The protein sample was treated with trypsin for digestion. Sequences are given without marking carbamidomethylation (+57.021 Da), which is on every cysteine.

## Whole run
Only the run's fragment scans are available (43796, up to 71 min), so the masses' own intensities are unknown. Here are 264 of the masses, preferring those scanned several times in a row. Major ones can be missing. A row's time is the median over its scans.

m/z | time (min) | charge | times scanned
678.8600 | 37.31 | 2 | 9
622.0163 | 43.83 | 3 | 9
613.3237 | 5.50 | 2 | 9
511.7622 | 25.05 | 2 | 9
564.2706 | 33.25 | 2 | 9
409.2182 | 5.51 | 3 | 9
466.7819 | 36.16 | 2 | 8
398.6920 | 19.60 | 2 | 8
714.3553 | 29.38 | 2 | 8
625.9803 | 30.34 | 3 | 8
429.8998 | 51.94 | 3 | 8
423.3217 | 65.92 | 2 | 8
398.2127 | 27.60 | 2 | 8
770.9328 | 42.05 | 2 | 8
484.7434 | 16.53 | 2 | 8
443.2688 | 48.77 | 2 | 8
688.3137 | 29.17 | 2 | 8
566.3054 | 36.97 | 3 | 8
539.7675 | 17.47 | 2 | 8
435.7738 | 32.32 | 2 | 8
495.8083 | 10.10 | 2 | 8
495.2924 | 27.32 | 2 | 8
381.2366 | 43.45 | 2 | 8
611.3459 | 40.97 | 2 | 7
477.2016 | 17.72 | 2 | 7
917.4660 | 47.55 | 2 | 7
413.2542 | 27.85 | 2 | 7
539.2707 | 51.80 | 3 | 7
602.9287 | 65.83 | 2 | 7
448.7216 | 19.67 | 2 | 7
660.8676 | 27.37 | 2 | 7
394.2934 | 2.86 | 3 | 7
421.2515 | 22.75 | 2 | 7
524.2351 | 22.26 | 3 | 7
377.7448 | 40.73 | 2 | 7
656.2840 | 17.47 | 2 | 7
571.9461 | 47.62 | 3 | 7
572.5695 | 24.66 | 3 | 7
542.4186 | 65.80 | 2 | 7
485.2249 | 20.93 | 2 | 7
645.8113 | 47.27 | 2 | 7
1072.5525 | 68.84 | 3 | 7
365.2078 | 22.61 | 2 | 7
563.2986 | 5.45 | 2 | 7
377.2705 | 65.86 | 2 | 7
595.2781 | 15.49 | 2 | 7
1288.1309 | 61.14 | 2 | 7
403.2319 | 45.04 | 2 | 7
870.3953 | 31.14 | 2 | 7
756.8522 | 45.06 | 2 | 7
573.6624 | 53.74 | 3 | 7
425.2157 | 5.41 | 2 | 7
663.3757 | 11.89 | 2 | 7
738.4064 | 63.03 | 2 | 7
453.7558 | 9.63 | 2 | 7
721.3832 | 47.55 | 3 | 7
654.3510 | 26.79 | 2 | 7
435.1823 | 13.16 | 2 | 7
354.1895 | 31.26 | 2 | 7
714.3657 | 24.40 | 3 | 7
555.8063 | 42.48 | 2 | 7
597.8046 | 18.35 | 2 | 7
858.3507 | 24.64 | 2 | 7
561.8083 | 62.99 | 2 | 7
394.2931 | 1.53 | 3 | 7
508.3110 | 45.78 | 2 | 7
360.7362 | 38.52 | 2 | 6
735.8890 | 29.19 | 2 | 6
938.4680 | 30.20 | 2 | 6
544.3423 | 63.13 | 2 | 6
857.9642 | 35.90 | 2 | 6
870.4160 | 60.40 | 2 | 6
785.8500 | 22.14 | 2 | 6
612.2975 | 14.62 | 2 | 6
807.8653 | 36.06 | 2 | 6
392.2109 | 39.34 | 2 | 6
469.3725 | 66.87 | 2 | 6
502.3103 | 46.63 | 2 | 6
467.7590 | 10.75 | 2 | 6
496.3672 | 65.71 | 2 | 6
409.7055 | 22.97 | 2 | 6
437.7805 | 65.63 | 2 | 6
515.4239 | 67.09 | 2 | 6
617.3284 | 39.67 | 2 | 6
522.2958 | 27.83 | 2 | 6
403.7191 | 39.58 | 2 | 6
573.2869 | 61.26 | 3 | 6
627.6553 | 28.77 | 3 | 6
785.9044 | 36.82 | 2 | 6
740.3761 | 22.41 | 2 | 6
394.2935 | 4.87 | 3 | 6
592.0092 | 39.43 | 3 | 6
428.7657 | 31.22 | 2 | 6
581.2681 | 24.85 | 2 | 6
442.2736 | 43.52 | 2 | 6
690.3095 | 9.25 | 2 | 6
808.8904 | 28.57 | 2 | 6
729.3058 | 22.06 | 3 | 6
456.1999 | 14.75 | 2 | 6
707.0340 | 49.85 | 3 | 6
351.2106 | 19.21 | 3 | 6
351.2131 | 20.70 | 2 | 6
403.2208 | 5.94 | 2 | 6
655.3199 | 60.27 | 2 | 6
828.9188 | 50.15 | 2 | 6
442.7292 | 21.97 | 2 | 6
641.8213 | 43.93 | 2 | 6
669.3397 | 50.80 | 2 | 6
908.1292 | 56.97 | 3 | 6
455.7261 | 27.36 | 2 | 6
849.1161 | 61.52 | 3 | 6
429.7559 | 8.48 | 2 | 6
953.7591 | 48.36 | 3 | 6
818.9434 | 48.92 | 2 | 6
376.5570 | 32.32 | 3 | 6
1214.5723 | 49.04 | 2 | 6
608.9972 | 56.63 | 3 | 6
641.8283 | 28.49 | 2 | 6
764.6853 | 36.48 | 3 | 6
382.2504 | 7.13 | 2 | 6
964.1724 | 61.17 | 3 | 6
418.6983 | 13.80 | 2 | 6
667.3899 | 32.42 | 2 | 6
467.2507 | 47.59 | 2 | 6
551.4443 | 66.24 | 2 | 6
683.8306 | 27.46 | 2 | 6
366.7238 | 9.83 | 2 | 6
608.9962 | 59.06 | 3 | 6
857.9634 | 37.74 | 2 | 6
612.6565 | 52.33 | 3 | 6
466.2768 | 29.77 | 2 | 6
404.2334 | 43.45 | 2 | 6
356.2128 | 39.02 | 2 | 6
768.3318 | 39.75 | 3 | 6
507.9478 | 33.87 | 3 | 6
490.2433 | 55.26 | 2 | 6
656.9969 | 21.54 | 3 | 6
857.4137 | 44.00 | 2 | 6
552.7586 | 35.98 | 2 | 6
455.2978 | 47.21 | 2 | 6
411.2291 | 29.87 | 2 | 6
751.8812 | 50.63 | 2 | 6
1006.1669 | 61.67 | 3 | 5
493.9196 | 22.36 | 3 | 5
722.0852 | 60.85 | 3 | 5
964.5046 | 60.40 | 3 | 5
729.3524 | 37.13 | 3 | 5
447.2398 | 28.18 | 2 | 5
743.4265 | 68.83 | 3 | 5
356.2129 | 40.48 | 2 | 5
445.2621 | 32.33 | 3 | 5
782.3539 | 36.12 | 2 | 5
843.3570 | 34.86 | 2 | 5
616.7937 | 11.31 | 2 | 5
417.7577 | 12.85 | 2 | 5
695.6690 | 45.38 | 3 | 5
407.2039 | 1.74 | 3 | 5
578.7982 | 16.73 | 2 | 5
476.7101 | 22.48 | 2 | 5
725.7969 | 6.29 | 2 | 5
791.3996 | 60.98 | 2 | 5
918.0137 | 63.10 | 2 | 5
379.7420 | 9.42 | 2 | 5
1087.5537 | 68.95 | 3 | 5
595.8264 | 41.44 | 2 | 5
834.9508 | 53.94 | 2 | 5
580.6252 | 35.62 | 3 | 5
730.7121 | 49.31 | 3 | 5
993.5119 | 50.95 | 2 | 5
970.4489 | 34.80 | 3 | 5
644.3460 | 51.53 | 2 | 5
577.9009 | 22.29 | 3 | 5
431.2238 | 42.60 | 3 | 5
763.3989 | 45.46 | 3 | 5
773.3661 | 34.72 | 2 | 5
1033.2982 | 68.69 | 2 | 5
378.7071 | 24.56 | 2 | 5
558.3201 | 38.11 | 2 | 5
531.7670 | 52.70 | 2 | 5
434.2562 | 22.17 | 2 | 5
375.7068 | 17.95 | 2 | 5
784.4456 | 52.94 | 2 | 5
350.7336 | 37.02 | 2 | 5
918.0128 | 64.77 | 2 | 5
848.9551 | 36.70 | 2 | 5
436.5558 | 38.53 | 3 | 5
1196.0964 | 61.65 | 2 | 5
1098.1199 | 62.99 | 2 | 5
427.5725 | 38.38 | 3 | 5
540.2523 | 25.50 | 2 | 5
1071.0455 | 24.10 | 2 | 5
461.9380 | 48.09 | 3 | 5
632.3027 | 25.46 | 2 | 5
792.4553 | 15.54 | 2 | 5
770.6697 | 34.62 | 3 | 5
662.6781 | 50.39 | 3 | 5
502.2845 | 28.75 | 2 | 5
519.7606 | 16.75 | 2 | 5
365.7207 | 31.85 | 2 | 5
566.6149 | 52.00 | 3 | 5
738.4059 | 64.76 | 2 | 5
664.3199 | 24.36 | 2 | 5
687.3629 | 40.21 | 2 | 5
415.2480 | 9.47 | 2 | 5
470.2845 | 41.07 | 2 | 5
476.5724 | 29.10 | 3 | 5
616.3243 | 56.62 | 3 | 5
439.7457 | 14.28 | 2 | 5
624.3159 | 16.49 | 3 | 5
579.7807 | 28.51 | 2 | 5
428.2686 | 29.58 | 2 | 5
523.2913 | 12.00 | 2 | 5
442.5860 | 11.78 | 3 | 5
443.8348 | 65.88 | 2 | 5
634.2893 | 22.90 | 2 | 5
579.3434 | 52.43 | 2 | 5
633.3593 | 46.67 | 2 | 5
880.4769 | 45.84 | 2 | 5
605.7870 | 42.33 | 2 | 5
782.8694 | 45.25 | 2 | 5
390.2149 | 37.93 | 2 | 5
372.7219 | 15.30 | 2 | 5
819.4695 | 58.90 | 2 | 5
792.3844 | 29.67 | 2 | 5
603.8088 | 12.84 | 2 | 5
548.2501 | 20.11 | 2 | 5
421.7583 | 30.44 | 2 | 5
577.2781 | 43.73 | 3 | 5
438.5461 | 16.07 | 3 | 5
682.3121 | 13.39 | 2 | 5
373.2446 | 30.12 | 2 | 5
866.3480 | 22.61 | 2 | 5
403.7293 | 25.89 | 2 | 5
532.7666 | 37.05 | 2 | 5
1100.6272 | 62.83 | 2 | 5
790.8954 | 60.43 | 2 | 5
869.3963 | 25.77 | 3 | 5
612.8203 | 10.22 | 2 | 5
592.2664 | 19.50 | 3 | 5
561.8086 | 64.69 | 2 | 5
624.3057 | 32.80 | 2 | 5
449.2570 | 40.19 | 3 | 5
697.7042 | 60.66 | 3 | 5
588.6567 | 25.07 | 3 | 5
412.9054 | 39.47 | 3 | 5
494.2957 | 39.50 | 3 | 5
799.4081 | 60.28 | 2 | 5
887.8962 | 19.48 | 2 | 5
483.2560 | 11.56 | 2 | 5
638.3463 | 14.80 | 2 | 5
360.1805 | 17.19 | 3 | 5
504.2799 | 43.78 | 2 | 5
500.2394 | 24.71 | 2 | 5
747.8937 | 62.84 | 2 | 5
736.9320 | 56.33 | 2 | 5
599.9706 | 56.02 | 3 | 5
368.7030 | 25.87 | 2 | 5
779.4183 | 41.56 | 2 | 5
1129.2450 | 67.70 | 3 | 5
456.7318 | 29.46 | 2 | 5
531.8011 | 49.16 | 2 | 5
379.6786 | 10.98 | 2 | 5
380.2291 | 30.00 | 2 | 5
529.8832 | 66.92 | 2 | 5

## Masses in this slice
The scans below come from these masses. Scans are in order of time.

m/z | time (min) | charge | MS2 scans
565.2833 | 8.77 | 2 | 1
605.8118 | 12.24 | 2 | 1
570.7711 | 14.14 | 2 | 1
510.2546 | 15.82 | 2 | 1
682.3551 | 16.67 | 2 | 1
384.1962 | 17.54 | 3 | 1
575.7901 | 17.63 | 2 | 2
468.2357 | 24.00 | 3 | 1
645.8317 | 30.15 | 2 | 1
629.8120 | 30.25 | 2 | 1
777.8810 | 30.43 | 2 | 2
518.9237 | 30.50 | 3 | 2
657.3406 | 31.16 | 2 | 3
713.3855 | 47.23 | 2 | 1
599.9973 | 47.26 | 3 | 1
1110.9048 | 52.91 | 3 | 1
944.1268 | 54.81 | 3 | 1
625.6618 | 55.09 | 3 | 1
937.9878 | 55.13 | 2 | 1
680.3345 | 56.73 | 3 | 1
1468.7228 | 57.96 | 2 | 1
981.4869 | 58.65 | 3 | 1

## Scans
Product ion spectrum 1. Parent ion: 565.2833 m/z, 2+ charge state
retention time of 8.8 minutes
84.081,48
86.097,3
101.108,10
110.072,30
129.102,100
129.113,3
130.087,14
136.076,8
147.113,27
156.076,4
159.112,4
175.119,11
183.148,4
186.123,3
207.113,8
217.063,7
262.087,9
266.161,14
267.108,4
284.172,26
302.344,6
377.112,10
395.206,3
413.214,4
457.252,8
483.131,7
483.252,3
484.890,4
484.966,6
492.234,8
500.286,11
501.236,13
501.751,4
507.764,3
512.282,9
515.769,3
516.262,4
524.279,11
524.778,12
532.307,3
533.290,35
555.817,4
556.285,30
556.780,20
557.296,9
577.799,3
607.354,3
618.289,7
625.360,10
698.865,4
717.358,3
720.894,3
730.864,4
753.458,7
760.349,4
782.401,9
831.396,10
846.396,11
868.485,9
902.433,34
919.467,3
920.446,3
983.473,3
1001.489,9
Call: M(+15.99)NDKLVEHK (prob. 90%)
Labelled peaks: 147.113 [y1 +K]; 284.172 [y2 +H]; 413.214 [y3 +E]; 512.282 [y4 +V]; 625.360 [y5 +L]; 753.458 [y6 +K]; 868.485 [y7 +D]; 262.087 [b2 +M(+15.99)N]; 377.112 [b3 +D]; 618.289 [b5 +KL]; 717.358 [b6 +V]; 846.396 [b7 +E]; 983.473 [b8 +H]; 492.234 [b8++]; 129.102 [y1-H2O]; 130.087 [y1-NH3]; 266.161 [y2-H2O]; 395.206 [y3-H2O]; 607.354 [y5-H2O]; 483.252 [y8-NH3++]; 782.401 [b7-CH4SO]; 919.467 [b8-CH4SO]; 533.290 [parent-CH4SO++]; 556.285 [parent-H2O++]; 556.780 [parent-NH3++]; 84.081 [Imm-K-NH3]; 86.097 [Imm-L/I]; 101.108 [Imm-K]; 110.072 [Imm-H]

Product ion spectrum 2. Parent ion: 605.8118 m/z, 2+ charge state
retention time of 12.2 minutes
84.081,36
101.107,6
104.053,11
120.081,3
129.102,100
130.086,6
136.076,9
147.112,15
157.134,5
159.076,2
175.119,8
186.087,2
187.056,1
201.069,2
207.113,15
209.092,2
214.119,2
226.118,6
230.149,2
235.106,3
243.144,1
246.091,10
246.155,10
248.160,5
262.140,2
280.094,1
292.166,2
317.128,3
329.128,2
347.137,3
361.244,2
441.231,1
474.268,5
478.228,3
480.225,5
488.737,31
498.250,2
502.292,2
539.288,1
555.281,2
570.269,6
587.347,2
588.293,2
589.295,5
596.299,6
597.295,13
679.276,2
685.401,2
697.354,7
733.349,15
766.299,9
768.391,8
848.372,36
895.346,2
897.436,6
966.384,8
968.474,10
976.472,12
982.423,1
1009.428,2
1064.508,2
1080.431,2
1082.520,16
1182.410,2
Call: KNAEATGGSFTK (prob. 90%)
Labelled peaks: 147.112 [y1 +K]; 248.160 [y2 +T]; 539.288 [y5 +GSF]; 596.299 [y6 +G]; 697.354 [y7 +T]; 768.391 [y8 +A]; 897.436 [y9 +E]; 968.474 [y10 +A]; 1082.520 [y11 +N]; 243.144 [b2 +KN]; 1064.508 [b11]; 129.102 [y1-H2O]; 130.086 [y1-NH3]; 230.149 [y2-H2O]; 226.118 [b2-NH3]; 101.107 [a1]; 597.295 [parent-NH3++]; 84.081 [Imm-K-NH3]; 120.081 [Imm-F]
Apparently also in the isolation window: AYKDGSDVEAR, charge 2, m/z 605.79; its peaks: 175.119 [y1]; 235.106 [b2]; 246.155 [y2]; 474.268 [y4]; 478.228 [b4]; 589.295 [y5]; 733.349 [y7]; 848.372 [y8]; 976.472 [y9]

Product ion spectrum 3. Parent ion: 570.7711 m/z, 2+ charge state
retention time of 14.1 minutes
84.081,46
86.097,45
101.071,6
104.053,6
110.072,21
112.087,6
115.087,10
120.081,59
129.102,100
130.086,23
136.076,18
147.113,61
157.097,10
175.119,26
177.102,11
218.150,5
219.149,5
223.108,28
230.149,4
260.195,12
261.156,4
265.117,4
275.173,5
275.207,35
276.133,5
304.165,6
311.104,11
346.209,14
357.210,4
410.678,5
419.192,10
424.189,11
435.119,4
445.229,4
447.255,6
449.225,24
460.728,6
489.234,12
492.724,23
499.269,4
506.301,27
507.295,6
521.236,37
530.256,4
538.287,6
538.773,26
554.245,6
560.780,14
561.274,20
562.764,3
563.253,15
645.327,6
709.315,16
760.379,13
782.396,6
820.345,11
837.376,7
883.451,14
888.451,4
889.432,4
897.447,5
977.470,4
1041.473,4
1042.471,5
Call: VGFQM(+15.99)DGDKK (prob. 99%)
Labelled peaks: 147.113 [y1 +K]; 275.207 [y2 +K]; 447.255 [y4 +GD]; 709.315 [y6 +M(+15.99)D]; 837.376 [y7 +Q]; 419.192 [y7++]; 492.724 [y8++ +F]; 1041.473 [y9 +G]; 521.236 [y9++]; 157.097 [b2 +VG]; 304.165 [b3 +F]; 130.086 [y1-NH3]; 820.345 [y7-NH3]; 410.678 [y7-NH3++]; 460.728 [y8-CH4SO++]; 977.470 [y9-CH4SO]; 489.234 [y9-CH4SO++]; 129.102 [a2]; 538.773 [parent-CH4SO++]; 276.133 [internal FQ]; 435.119 [internal M(+15.99)DGD]; 84.081 [Imm-K-NH3]; 101.071 [Imm-Q]; 104.053 [Imm-M]; 120.081 [Imm-F]; 1042.471 [y9 13C]

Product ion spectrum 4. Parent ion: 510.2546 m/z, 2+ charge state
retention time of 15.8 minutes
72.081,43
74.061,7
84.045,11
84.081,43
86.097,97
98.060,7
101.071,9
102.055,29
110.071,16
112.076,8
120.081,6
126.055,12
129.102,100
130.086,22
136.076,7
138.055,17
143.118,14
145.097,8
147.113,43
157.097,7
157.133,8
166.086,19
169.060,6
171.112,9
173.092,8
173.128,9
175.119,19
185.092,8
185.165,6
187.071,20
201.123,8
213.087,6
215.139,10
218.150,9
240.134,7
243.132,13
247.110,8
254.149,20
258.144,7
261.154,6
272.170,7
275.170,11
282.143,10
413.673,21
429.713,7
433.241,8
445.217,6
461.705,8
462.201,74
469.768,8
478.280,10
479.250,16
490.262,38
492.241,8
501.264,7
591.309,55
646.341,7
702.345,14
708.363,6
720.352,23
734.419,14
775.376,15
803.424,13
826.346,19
Call: EGLETGGTGAK (prob. 99%)
Labelled peaks: 147.113 [y1 +K]; 218.150 [y2 +A]; 275.170 [y3 +G]; 433.241 [y5 +GT]; 490.262 [y6 +G]; 591.309 [y7 +T]; 720.352 [y8 +E]; 187.071 [b2 +EG]; 129.102 [y1-H2O]; 130.086 [y1-NH3]; 201.123 [y2-NH3]; 258.144 [y3-NH3]; 702.345 [y8-H2O]; 169.060 [b2-H2O]; 282.143 [b3-H2O]; 102.055 [a1]; 74.061 [Imm-T]; 84.045 [Imm-E-H2O]; 84.081 [Imm-K-NH3]; 86.097 [Imm-L/I]

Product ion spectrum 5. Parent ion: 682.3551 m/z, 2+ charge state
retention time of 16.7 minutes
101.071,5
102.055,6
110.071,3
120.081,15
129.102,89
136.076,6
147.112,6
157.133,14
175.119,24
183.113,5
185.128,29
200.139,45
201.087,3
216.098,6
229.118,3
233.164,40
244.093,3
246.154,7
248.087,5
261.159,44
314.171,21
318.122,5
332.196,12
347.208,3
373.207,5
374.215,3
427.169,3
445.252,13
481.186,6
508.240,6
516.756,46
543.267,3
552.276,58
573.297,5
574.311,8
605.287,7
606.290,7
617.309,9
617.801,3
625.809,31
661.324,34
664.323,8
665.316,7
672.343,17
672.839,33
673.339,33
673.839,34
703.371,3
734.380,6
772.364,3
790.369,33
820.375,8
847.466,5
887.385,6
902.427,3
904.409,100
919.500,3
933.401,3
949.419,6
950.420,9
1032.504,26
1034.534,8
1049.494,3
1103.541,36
Call: LFAKNESEAQAR (prob. 99%)
Labelled peaks: 175.119 [y1 +R]; 246.154 [y2 +A]; 374.215 [y3 +Q]; 445.252 [y4 +A]; 661.324 [y6 +SE]; 790.369 [y7 +E]; 904.409 [y8 +N]; 1032.504 [y9 +K]; 516.756 [y9++]; 1103.541 [y10 +A]; 552.276 [y10++]; 625.809 [y11++ +F]; 261.159 [b2 +LF]; 332.196 [b3 +A]; 703.371 [b6 +KNE]; 772.364 [y7-H2O]; 887.385 [y8-NH3]; 508.240 [y9-NH3++]; 543.267 [y10-H2O++]; 902.427 [b8-NH3]; 233.164 [a2]; 673.339 [parent-H2O++]; 673.839 [parent-NH3++]; 200.139 [internal AK]; 201.087 [internal EA]; 216.098 [internal NE-CO]; 244.093 [internal NE]; 347.208 [internal FAK]; 101.071 [Imm-Q]; 102.055 [Imm-E]; 120.081 [Imm-F]

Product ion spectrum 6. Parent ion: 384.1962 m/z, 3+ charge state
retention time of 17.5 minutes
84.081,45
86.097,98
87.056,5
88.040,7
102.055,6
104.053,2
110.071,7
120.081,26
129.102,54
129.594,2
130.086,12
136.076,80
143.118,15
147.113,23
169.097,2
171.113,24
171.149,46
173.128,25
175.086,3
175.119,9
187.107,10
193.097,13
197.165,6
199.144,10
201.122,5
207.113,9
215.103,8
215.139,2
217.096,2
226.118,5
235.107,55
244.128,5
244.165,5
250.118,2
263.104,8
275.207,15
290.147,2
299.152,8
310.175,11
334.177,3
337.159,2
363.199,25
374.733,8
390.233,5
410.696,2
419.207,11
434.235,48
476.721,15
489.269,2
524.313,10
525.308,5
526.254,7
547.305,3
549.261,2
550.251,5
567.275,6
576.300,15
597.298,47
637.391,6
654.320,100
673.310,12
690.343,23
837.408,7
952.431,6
Call: VVDFNGEDKK (prob. 99%)
Labelled peaks: 147.113 [y1 +K]; 275.207 [y2 +K]; 390.233 [y3 +D]; 576.300 [y5 +GE]; 690.343 [y6 +N]; 837.408 [y7 +F]; 419.207 [y7++]; 952.431 [y8 +D]; 476.721 [y8++]; 526.254 [y9++ +V]; 199.144 [b2 +VV]; 129.102 [y1-H2O]; 130.086 [y1-NH3]; 129.594 [y2-NH3++]; 187.107 [y3-NH3++]; 673.310 [y6-NH3]; 337.159 [y6-NH3++]; 410.696 [y7-NH3++]; 171.149 [a2]; 84.081 [Imm-K-NH3]; 87.056 [Imm-N]; 88.040 [Imm-D]; 102.055 [Imm-E]; 120.081 [Imm-F]

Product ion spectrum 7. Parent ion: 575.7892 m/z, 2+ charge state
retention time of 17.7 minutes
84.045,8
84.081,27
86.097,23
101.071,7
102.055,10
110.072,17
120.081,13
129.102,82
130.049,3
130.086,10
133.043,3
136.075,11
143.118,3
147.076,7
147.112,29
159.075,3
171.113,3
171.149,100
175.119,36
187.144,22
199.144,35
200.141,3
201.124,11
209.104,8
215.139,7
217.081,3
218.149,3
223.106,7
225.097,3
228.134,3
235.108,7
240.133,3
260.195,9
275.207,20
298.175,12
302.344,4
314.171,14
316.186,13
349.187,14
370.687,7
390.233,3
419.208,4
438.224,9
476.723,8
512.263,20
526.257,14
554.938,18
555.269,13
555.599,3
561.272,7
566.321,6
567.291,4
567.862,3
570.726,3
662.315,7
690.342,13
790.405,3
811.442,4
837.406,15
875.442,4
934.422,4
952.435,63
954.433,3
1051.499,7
Same neutral mass as scan 6, in a different charge state and at about the same time. Shared peaks include that scan's y2, y3, y6, y7, y7++, y8, y8++ and y9++.
Call: VVDFNGEDKK (prob. 99%)
Labelled peaks: 147.112 [y1 +K]; 275.207 [y2 +K]; 390.233 [y3 +D]; 690.342 [y6 +NGE]; 837.406 [y7 +F]; 419.208 [y7++]; 952.435 [y8 +D]; 476.723 [y8++]; 1051.499 [y9 +V]; 526.257 [y9++]; 199.144 [b2 +VV]; 314.171 [b3 +D]; 129.102 [y1-H2O]; 130.086 [y1-NH3]; 934.422 [y8-H2O]; 171.149 [a2]; 84.045 [Imm-E-H2O]; 84.081 [Imm-K-NH3]; 102.055 [Imm-E]; 120.081 [Imm-F]

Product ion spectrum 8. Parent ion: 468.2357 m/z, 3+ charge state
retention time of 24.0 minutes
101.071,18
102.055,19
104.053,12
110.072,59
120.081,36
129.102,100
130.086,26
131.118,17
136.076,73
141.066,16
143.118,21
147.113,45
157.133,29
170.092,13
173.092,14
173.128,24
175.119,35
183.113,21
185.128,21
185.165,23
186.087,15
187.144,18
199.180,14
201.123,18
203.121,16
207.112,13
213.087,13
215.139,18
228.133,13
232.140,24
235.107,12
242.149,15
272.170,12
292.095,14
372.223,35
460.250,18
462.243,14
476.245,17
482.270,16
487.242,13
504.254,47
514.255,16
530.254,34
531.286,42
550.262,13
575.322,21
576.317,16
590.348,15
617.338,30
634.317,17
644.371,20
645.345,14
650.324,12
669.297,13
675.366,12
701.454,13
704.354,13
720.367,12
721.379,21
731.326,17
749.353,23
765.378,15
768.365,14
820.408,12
Call: unidentified

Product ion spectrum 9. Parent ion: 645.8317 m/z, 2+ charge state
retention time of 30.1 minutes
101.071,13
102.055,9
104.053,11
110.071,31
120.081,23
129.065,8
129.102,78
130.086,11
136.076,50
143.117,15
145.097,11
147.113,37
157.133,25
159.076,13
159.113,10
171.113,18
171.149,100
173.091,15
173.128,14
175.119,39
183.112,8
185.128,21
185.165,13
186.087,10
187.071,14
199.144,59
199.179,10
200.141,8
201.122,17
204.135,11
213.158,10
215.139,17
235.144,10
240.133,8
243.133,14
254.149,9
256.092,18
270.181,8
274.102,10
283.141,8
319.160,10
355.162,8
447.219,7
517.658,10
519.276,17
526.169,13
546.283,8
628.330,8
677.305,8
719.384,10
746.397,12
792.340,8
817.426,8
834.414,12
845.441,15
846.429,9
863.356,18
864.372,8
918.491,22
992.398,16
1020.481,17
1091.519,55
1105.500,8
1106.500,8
Call: DASVTATVVENGK (prob. 99%)
Labelled peaks: 147.113 [y1 +K]; 204.135 [y2 +G]; 447.219 [y4 +EN]; 546.283 [y5 +V]; 746.397 [y7 +TV]; 817.426 [y8 +A]; 918.491 [y9 +T]; 187.071 [b2 +DA]; 274.102 [b3 +S]; 129.102 [y1-H2O]; 130.086 [y1-NH3]; 628.330 [y6-NH3]; 256.092 [b3-H2O]; 355.162 [b4-H2O]; 159.076 [a2]; 102.055 [Imm-E]

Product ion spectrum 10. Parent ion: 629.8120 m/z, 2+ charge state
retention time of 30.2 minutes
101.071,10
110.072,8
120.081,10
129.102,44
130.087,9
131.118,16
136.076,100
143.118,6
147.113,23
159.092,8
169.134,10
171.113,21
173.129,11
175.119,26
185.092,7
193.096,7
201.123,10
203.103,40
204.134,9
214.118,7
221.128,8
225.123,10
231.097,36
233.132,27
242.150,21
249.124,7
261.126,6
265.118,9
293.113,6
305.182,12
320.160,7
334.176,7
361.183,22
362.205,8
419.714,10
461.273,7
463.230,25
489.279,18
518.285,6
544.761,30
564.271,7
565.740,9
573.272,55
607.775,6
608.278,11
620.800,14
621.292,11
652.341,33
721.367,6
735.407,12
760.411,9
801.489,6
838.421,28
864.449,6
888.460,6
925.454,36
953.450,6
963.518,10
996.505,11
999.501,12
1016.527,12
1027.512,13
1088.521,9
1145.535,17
Call: IGYSWYKGER (prob. 99%)
Labelled peaks: 175.119 [y1 +R]; 361.183 [y3 +GE]; 489.279 [y4 +K]; 652.341 [y5 +Y]; 838.421 [y6 +W]; 419.714 [y6++]; 925.454 [y7 +S]; 463.230 [y7++]; 1088.521 [y8 +Y]; 544.761 [y8++]; 1145.535 [y9 +G]; 573.272 [y9++]; 171.113 [b2 +IG]; 334.176 [b3 +Y]; 564.271 [y9-H2O++]; 143.118 [a2]; 136.076 [Imm-Y]; 159.092 [Imm-W]

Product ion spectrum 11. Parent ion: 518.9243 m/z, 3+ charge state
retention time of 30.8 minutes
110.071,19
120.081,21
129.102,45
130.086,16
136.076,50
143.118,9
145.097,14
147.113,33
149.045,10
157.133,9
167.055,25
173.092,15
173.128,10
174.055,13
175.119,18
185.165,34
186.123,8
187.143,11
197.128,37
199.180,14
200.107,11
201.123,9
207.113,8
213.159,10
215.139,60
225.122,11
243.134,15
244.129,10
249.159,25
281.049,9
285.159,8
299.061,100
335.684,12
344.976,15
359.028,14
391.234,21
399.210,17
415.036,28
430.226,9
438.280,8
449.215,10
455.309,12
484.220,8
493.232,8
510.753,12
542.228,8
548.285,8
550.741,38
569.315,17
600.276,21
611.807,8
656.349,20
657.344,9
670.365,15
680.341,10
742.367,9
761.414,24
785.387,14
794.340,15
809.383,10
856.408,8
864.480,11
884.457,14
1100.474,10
Call: EILVDENGHVNGMK (prob. 99%)
Labelled peaks: 147.113 [y1 +K]; 449.215 [y4 +NGM]; 548.285 [y5 +V]; 742.367 [y7 +GH]; 856.408 [y8 +N]; 493.232 [y9++ +E]; 1100.474 [y10 +D]; 550.741 [y10++]; 600.276 [y11++ +V]; 243.134 [b2 +EI]; 129.102 [y1-H2O]; 130.086 [y1-NH3]; 484.220 [y9-H2O++]; 542.228 [y10-NH3++]; 225.122 [b2-H2O]; 215.139 [a2]; 110.071 [Imm-H]

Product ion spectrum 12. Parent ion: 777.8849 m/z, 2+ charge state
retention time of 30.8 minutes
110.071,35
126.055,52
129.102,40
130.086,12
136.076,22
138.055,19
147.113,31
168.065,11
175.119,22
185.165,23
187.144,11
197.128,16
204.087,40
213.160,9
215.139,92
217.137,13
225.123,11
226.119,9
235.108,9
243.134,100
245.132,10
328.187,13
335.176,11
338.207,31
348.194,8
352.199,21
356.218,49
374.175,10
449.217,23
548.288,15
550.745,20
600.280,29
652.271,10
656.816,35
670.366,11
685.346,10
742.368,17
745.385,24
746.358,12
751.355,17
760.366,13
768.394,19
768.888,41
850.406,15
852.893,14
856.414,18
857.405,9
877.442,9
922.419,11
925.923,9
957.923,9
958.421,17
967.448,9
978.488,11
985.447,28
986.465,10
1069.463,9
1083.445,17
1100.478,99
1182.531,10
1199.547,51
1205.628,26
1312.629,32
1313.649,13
Same neutral mass as scan 11, at another charge and at about the same time. Recurring here: scan 11's y1, y4, y5, y7, y8, y10, y10++ and y11++.
Call: EILVDENGHVNGMK (prob. 99%)
Labelled peaks: 147.113 [y1 +K]; 335.176 [y3 +GM]; 449.217 [y4 +N]; 548.288 [y5 +V]; 685.346 [y6 +H]; 742.368 [y7 +G]; 856.414 [y8 +N]; 985.447 [y9 +E]; 1100.478 [y10 +D]; 550.745 [y10++]; 1199.547 [y11 +V]; 600.280 [y11++]; 1312.629 [y12 +L]; 656.816 [y12++]; 243.134 [b2 +EI]; 356.218 [b3 +L]; 129.102 [y1-H2O]; 130.086 [y1-NH3]; 967.448 [y9-H2O]; 1083.445 [y10-NH3]; 1182.531 [y11-NH3]; 225.123 [b2-H2O]; 338.207 [b3-H2O]; 215.139 [a2]; 768.888 [parent-H2O++]; 185.165 [internal LV-CO]; 213.160 [internal LV]; 328.187 [internal LVD]; 110.071 [Imm-H]

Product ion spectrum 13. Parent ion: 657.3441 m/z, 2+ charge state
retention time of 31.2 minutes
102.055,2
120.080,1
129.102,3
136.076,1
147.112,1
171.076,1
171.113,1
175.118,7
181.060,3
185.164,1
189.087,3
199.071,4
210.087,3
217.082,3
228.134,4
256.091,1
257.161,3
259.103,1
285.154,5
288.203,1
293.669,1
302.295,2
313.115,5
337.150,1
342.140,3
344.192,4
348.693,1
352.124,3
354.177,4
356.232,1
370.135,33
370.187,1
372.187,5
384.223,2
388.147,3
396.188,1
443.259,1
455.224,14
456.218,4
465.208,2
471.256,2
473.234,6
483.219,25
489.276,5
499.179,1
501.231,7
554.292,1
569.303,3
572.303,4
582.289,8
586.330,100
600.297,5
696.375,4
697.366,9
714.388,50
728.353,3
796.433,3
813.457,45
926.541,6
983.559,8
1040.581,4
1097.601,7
Call: ESGGGLVQPGGSLR (prob. 99%)
Labelled peaks: 175.118 [y1 +R]; 288.203 [y2 +L]; 489.276 [y5 +GGS]; 586.330 [y6 +P]; 714.388 [y7 +Q]; 813.457 [y8 +V]; 926.541 [y9 +L]; 983.559 [y10 +G]; 1040.581 [y11 +G]; 1097.601 [y12 +G]; 217.082 [b2 +ES]; 388.147 [b5 +GGG]; 501.231 [b6 +L]; 600.297 [b7 +V]; 728.353 [b8 +Q]; 569.303 [y6-NH3]; 696.375 [y7-H2O]; 697.366 [y7-NH3]; 348.693 [y7-H2O++]; 796.433 [y8-NH3]; 199.071 [b2-H2O]; 256.091 [b3-H2O]; 313.115 [b4-H2O]; 370.135 [b5-H2O]; 483.219 [b6-H2O]; 582.289 [b7-H2O]; 102.055 [a1]; 189.087 [a2]; 473.234 [a6]; 572.303 [a7]; 171.113 [internal GL]; 228.134 [internal VQ]; 259.103 [internal SGGG]; 285.154 [internal GGGL]

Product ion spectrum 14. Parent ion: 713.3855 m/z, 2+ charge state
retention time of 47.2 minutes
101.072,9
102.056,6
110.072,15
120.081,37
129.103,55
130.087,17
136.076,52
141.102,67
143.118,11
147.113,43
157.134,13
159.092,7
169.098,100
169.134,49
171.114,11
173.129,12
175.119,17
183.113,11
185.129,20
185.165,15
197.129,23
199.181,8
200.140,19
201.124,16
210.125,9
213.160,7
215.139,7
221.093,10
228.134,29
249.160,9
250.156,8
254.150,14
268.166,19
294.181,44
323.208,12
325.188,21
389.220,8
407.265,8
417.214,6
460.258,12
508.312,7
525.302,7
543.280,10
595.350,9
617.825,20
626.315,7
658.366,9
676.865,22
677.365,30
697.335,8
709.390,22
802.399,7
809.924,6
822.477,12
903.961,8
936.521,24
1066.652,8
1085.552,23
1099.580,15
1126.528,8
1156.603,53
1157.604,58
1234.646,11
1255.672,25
Call: QVIPSVYTYVEK (prob. 90%)
Labelled peaks: 147.113 [y1 +K]; 802.399 [y6]; 1085.552 [y9 +PSV]; 543.280 [y9++]; 228.134 [b2 +QV]; 525.302 [b5 +IPS]; 129.103 [y1-H2O]; 130.087 [y1-NH3]; 210.125 [b2-H2O]; 323.208 [b3-H2O]; 101.072 [a1]; 200.140 [a2]; 102.056 [Imm-E]; 136.076 [Imm-Y]

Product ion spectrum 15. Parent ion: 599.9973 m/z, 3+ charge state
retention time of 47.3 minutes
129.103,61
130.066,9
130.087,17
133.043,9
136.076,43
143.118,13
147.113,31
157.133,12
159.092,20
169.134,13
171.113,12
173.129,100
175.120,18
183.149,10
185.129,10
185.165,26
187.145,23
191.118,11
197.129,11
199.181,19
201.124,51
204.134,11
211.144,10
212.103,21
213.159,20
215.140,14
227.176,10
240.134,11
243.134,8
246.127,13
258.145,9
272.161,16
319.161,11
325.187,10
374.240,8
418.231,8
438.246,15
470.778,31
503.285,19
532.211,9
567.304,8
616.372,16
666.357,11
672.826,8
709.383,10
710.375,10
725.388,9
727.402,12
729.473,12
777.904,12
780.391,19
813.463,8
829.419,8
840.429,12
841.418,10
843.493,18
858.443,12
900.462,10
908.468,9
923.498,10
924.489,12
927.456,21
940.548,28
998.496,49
Call: QKEVLEMPNLIEVQK (prob. 99%)
Labelled peaks: 147.113 [y1 +K]; 374.240 [y3 +VQ]; 503.285 [y4 +E]; 616.372 [y5 +I]; 843.493 [y7 +NL]; 940.548 [y8 +P]; 470.778 [y8++]; 727.402 [b6]; 858.443 [b7 +M]; 129.103 [y1-H2O]; 130.087 [y1-NH3]; 258.145 [y2-NH3]; 240.134 [b2-NH3]; 709.383 [b6-H2O]; 710.375 [b6-NH3]; 840.429 [b7-H2O]; 841.418 [b7-NH3]; 325.187 [internal PNL]

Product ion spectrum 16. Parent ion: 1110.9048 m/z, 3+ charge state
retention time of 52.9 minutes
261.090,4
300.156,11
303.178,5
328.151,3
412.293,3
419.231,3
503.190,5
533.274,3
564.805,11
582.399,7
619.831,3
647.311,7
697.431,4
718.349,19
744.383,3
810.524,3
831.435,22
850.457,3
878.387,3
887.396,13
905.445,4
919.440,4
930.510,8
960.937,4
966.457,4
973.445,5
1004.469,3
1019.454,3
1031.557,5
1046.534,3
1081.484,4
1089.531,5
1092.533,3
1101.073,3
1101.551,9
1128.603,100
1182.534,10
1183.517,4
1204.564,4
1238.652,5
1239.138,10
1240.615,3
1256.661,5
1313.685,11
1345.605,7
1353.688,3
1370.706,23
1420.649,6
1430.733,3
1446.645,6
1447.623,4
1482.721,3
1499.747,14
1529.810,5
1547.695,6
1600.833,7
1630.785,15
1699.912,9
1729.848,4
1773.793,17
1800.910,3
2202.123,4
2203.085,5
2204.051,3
Call: GKIIGIDLGTTNSCVAVMEGGQPTVIANTEGAR at M+1 (prob. 99%)
Labelled peaks: 303.178 [y3 +GAR]; 533.274 [y5 +TE]; 647.311 [y6 +N]; 718.349 [y7 +A]; 831.435 [y8 +I]; 930.510 [y9 +V]; 1031.557 [y10 +T]; 1128.603 [y11 +P]; 564.805 [y11++]; 1256.661 [y12 +Q]; 1313.685 [y13 +G]; 1370.706 [y14 +G]; 1499.747 [y15 +E]; 1630.785 [y16 +M]; 1729.848 [y17 +V]; 1800.910 [y18 +A]; 412.293 [b4]; 582.399 [b6 +GI]; 697.431 [b7 +D]; 1430.733 [b14]; 1529.810 [b15 +V]; 1600.833 [b16 +A]; 1699.912 [b17 +V]; 850.457 [b17++]; 1101.551 [b22++]; 1238.652 [y12-H2O]; 619.831 [y12-H2O++]; 1353.688 [y14-NH3]; 1482.721 [y15-NH3]; 261.090 [internal ME]

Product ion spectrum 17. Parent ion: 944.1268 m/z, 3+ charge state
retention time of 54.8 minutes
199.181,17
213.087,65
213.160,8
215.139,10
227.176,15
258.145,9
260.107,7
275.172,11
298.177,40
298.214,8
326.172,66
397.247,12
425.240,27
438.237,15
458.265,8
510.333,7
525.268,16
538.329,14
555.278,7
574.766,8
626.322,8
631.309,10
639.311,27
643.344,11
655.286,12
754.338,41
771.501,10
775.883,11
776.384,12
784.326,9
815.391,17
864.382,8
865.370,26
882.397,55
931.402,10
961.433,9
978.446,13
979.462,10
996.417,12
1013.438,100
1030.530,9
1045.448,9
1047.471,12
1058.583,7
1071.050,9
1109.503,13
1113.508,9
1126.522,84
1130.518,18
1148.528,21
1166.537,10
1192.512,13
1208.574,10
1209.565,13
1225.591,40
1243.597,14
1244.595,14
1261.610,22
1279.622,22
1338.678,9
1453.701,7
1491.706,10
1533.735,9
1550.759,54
Call: none found

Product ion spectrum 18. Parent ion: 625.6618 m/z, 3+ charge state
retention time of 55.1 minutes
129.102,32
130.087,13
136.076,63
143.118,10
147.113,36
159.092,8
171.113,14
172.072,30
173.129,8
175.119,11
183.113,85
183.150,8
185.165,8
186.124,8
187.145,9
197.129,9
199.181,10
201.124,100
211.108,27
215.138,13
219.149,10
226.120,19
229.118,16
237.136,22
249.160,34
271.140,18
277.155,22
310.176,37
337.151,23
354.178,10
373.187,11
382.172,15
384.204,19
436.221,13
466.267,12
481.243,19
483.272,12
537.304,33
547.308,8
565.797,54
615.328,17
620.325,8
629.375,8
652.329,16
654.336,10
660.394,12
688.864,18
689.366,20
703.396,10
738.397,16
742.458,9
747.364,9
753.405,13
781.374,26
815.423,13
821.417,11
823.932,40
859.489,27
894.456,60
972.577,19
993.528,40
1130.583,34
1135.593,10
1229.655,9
Call: EVGNVFVHVLEDAGVYK (prob. 99%)
Labelled peaks: 147.113 [y1 +K]; 310.176 [y2 +Y]; 466.267 [y4 +GV]; 537.304 [y5 +A]; 652.329 [y6 +D]; 781.374 [y7 +E]; 894.456 [y8 +L]; 993.528 [y9 +V]; 1130.583 [y10 +H]; 565.797 [y10++]; 1229.655 [y11 +V]; 615.328 [y11++]; 688.864 [y12++ +F]; 738.397 [y13++ +V]; 823.932 [y15++ +GN]; 229.118 [b2 +EV]; 129.102 [y1-H2O]; 130.087 [y1-NH3]; 815.423 [y15-NH3++]; 211.108 [b2-H2O]; 382.172 [b4-H2O]; 481.243 [b5-H2O]; 201.124 [a2]; 172.072 [internal GN]; 237.136 [internal VH]; 271.140 [internal VGN]; 384.204 [internal FVH]; 483.272 [internal VFVH]; 136.076 [Imm-Y]; 689.366 [y12++ 13C]

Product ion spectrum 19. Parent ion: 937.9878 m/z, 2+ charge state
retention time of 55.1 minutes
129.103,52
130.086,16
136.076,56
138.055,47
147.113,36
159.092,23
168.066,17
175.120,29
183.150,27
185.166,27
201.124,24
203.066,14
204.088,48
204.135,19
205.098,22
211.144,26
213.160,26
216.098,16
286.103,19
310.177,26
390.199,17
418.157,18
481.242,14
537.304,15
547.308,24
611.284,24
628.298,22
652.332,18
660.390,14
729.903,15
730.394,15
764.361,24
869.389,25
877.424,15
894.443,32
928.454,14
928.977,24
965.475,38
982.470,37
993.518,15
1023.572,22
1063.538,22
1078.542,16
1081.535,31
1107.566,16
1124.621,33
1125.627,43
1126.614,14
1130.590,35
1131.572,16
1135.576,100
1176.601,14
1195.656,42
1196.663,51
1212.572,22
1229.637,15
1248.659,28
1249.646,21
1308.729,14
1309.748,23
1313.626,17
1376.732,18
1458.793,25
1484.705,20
The same neutral mass as scan 18, at another charge and at about the same time. The peaks in common include scan 18's y1, y2, y5, y6, y8, y9, y10 and y11.
Call: EVGNVFVHVLEDAGVYK (prob. 99%)
Labelled peaks: 147.113 [y1 +K]; 310.177 [y2 +Y]; 537.304 [y5 +AGV]; 652.332 [y6 +D]; 894.443 [y8 +LE]; 993.518 [y9 +V]; 1130.590 [y10 +H]; 1229.637 [y11 +V]; 1376.732 [y12 +F]; 129.103 [y1-H2O]; 130.086 [y1-NH3]; 764.361 [y7-NH3]; 877.424 [y8-NH3]; 481.242 [b5-H2O]; 628.298 [b6-H2O]; 201.124 [a2]; 928.977 [parent-H2O++]; 136.076 [Imm-Y]

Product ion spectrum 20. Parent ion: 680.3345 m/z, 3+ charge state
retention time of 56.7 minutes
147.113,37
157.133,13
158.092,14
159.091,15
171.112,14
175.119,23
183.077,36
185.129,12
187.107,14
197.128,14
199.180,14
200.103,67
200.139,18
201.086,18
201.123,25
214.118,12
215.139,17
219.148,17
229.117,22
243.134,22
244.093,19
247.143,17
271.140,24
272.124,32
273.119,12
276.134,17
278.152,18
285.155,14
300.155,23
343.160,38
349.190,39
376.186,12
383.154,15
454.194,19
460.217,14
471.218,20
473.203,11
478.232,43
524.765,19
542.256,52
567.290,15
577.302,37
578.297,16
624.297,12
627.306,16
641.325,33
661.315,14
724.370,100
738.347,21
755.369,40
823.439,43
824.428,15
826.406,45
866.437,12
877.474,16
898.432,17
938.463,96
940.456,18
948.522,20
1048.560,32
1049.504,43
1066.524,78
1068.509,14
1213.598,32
Call: AQAEAAVNAFQDVFVEAMK (prob. 99%)
Labelled peaks: 147.113 [y1 +K]; 278.152 [y2 +M]; 349.190 [y3 +A]; 478.232 [y4 +E]; 577.302 [y5 +V]; 724.370 [y6 +F]; 823.439 [y7 +V]; 938.463 [y8 +D]; 1066.524 [y9 +Q]; 1213.598 [y10 +F]; 200.103 [b2 +AQ]; 271.140 [b3 +A]; 471.218 [b5 +EA]; 542.256 [b6 +A]; 641.325 [b7 +V]; 755.369 [b8 +N]; 826.406 [b9 +A]; 460.217 [y4-H2O]; 1049.504 [y9-NH3]; 524.765 [y9-H2O++]; 183.077 [b2-NH3]; 383.154 [b4-NH3]; 454.194 [b5-NH3]; 624.297 [b7-NH3]; 738.347 [b8-NH3]; 171.112 [internal AV]; 201.086 [internal AE]; 201.123 [internal VE-CO]; 214.118 [internal VN]; 219.148 [internal VF-CO]; 229.117 [internal VE]; 244.093 [internal QD]; 247.143 [internal VF]; 272.124 [internal AEA]; 276.134 [internal FQ]; 285.155 [internal AVN]; 300.155 [internal VEA]; 343.160 [internal QDV]; 376.186 [internal FVE]

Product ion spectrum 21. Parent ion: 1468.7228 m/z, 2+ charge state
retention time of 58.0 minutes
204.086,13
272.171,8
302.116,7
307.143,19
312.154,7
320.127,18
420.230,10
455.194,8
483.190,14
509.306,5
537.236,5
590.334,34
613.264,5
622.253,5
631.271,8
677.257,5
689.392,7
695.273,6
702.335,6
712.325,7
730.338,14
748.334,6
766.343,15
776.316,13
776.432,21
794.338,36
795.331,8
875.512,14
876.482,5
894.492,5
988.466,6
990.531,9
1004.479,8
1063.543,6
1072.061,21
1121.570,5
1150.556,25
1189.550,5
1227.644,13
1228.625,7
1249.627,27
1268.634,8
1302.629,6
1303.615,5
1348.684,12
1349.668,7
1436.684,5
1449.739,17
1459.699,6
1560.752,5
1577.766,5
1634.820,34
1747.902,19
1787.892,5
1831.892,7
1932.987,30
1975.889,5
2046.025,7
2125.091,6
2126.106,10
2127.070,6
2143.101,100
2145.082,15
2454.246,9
Call: ATM(+15.99)YPDVPIGQLGQTVVCDVSVGLICK (prob. 90%)
Labelled peaks: 307.143 [y2 +CK]; 420.230 [y3 +I]; 590.334 [y5 +GL]; 689.392 [y6 +V]; 776.432 [y7 +S]; 875.512 [y8 +V]; 990.531 [y9 +D]; 1150.556 [y10 +C]; 1249.627 [y11 +V]; 1348.684 [y12 +V]; 1449.739 [y13 +T]; 1634.820 [y15 +GQ]; 1747.902 [y16 +L]; 1932.987 [y18 +GQ]; 2143.101 [y20 +PI]; 1072.061 [y20++]; 2454.246 [y23 +PDV]; 1227.644 [y23++]; 320.127 [b3 +ATM(+15.99)]; 483.190 [b4 +Y]; 695.273 [b6 +PD]; 794.338 [b7 +V]; 1004.479 [b9 +PI]; 1189.550 [b11 +GQ]; 1302.629 [b12 +L]; 1560.752 [y14-NH3]; 2125.091 [y20-H2O]; 2126.106 [y20-NH3]; 1063.543 [y20-NH3++]; 302.116 [b3-H2O]; 631.271 [b6-CH4SO]; 677.257 [b6-H2O]; 730.338 [b7-CH4SO]; 776.316 [b7-H2O]; 455.194 [a4]; 766.343 [a7]; 1459.699 [parent-H2O++]; 312.154 [internal PDV]; 509.306 [internal PIGQL]

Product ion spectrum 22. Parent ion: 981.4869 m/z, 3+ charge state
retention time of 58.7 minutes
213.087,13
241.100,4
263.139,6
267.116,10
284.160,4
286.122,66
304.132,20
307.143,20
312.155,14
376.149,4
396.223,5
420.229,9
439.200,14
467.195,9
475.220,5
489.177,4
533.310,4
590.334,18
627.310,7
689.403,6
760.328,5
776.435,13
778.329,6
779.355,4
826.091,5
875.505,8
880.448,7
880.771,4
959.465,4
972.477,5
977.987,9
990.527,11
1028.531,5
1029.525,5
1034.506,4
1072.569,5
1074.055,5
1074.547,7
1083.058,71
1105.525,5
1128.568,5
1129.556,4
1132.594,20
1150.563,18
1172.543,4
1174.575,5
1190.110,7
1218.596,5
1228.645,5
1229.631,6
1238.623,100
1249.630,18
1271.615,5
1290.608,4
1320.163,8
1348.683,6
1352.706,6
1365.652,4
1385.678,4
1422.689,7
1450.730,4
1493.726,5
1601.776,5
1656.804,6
Call: none found

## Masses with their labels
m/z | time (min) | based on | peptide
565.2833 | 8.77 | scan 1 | M(+15.99)NDKLVEHK
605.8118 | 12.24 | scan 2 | KNAEATGGSFTK
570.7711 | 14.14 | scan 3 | VGFQM(+15.99)DGDKK
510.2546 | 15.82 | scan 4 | EGLETGGTGAK
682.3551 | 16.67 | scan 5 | LFAKNESEAQAR
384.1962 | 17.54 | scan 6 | VVDFNGEDKK
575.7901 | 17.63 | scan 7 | VVDFNGEDKK
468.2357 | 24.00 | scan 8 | unknown
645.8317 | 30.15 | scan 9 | DASVTATVVENGK
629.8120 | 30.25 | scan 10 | IGYSWYKGER
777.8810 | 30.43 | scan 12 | EILVDENGHVNGMK
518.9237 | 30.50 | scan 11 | EILVDENGHVNGMK
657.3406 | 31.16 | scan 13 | ESGGGLVQPGGSLR
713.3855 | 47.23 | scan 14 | QVIPSVYTYVEK
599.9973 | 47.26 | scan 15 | QKEVLEMPNLIEVQK
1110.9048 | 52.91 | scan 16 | GKIIGIDLGTTNSCVAVMEGGQPTVIANTEGAR at M+1
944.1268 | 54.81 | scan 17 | unknown
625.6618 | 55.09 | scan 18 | EVGNVFVHVLEDAGVYK
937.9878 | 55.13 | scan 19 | EVGNVFVHVLEDAGVYK
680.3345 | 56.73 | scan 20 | AQAEAAVNAFQDVFVEAMK
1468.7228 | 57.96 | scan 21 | ATM(+15.99)YPDVPIGQLGQTVVCDVSVGLICK
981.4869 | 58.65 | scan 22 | unknown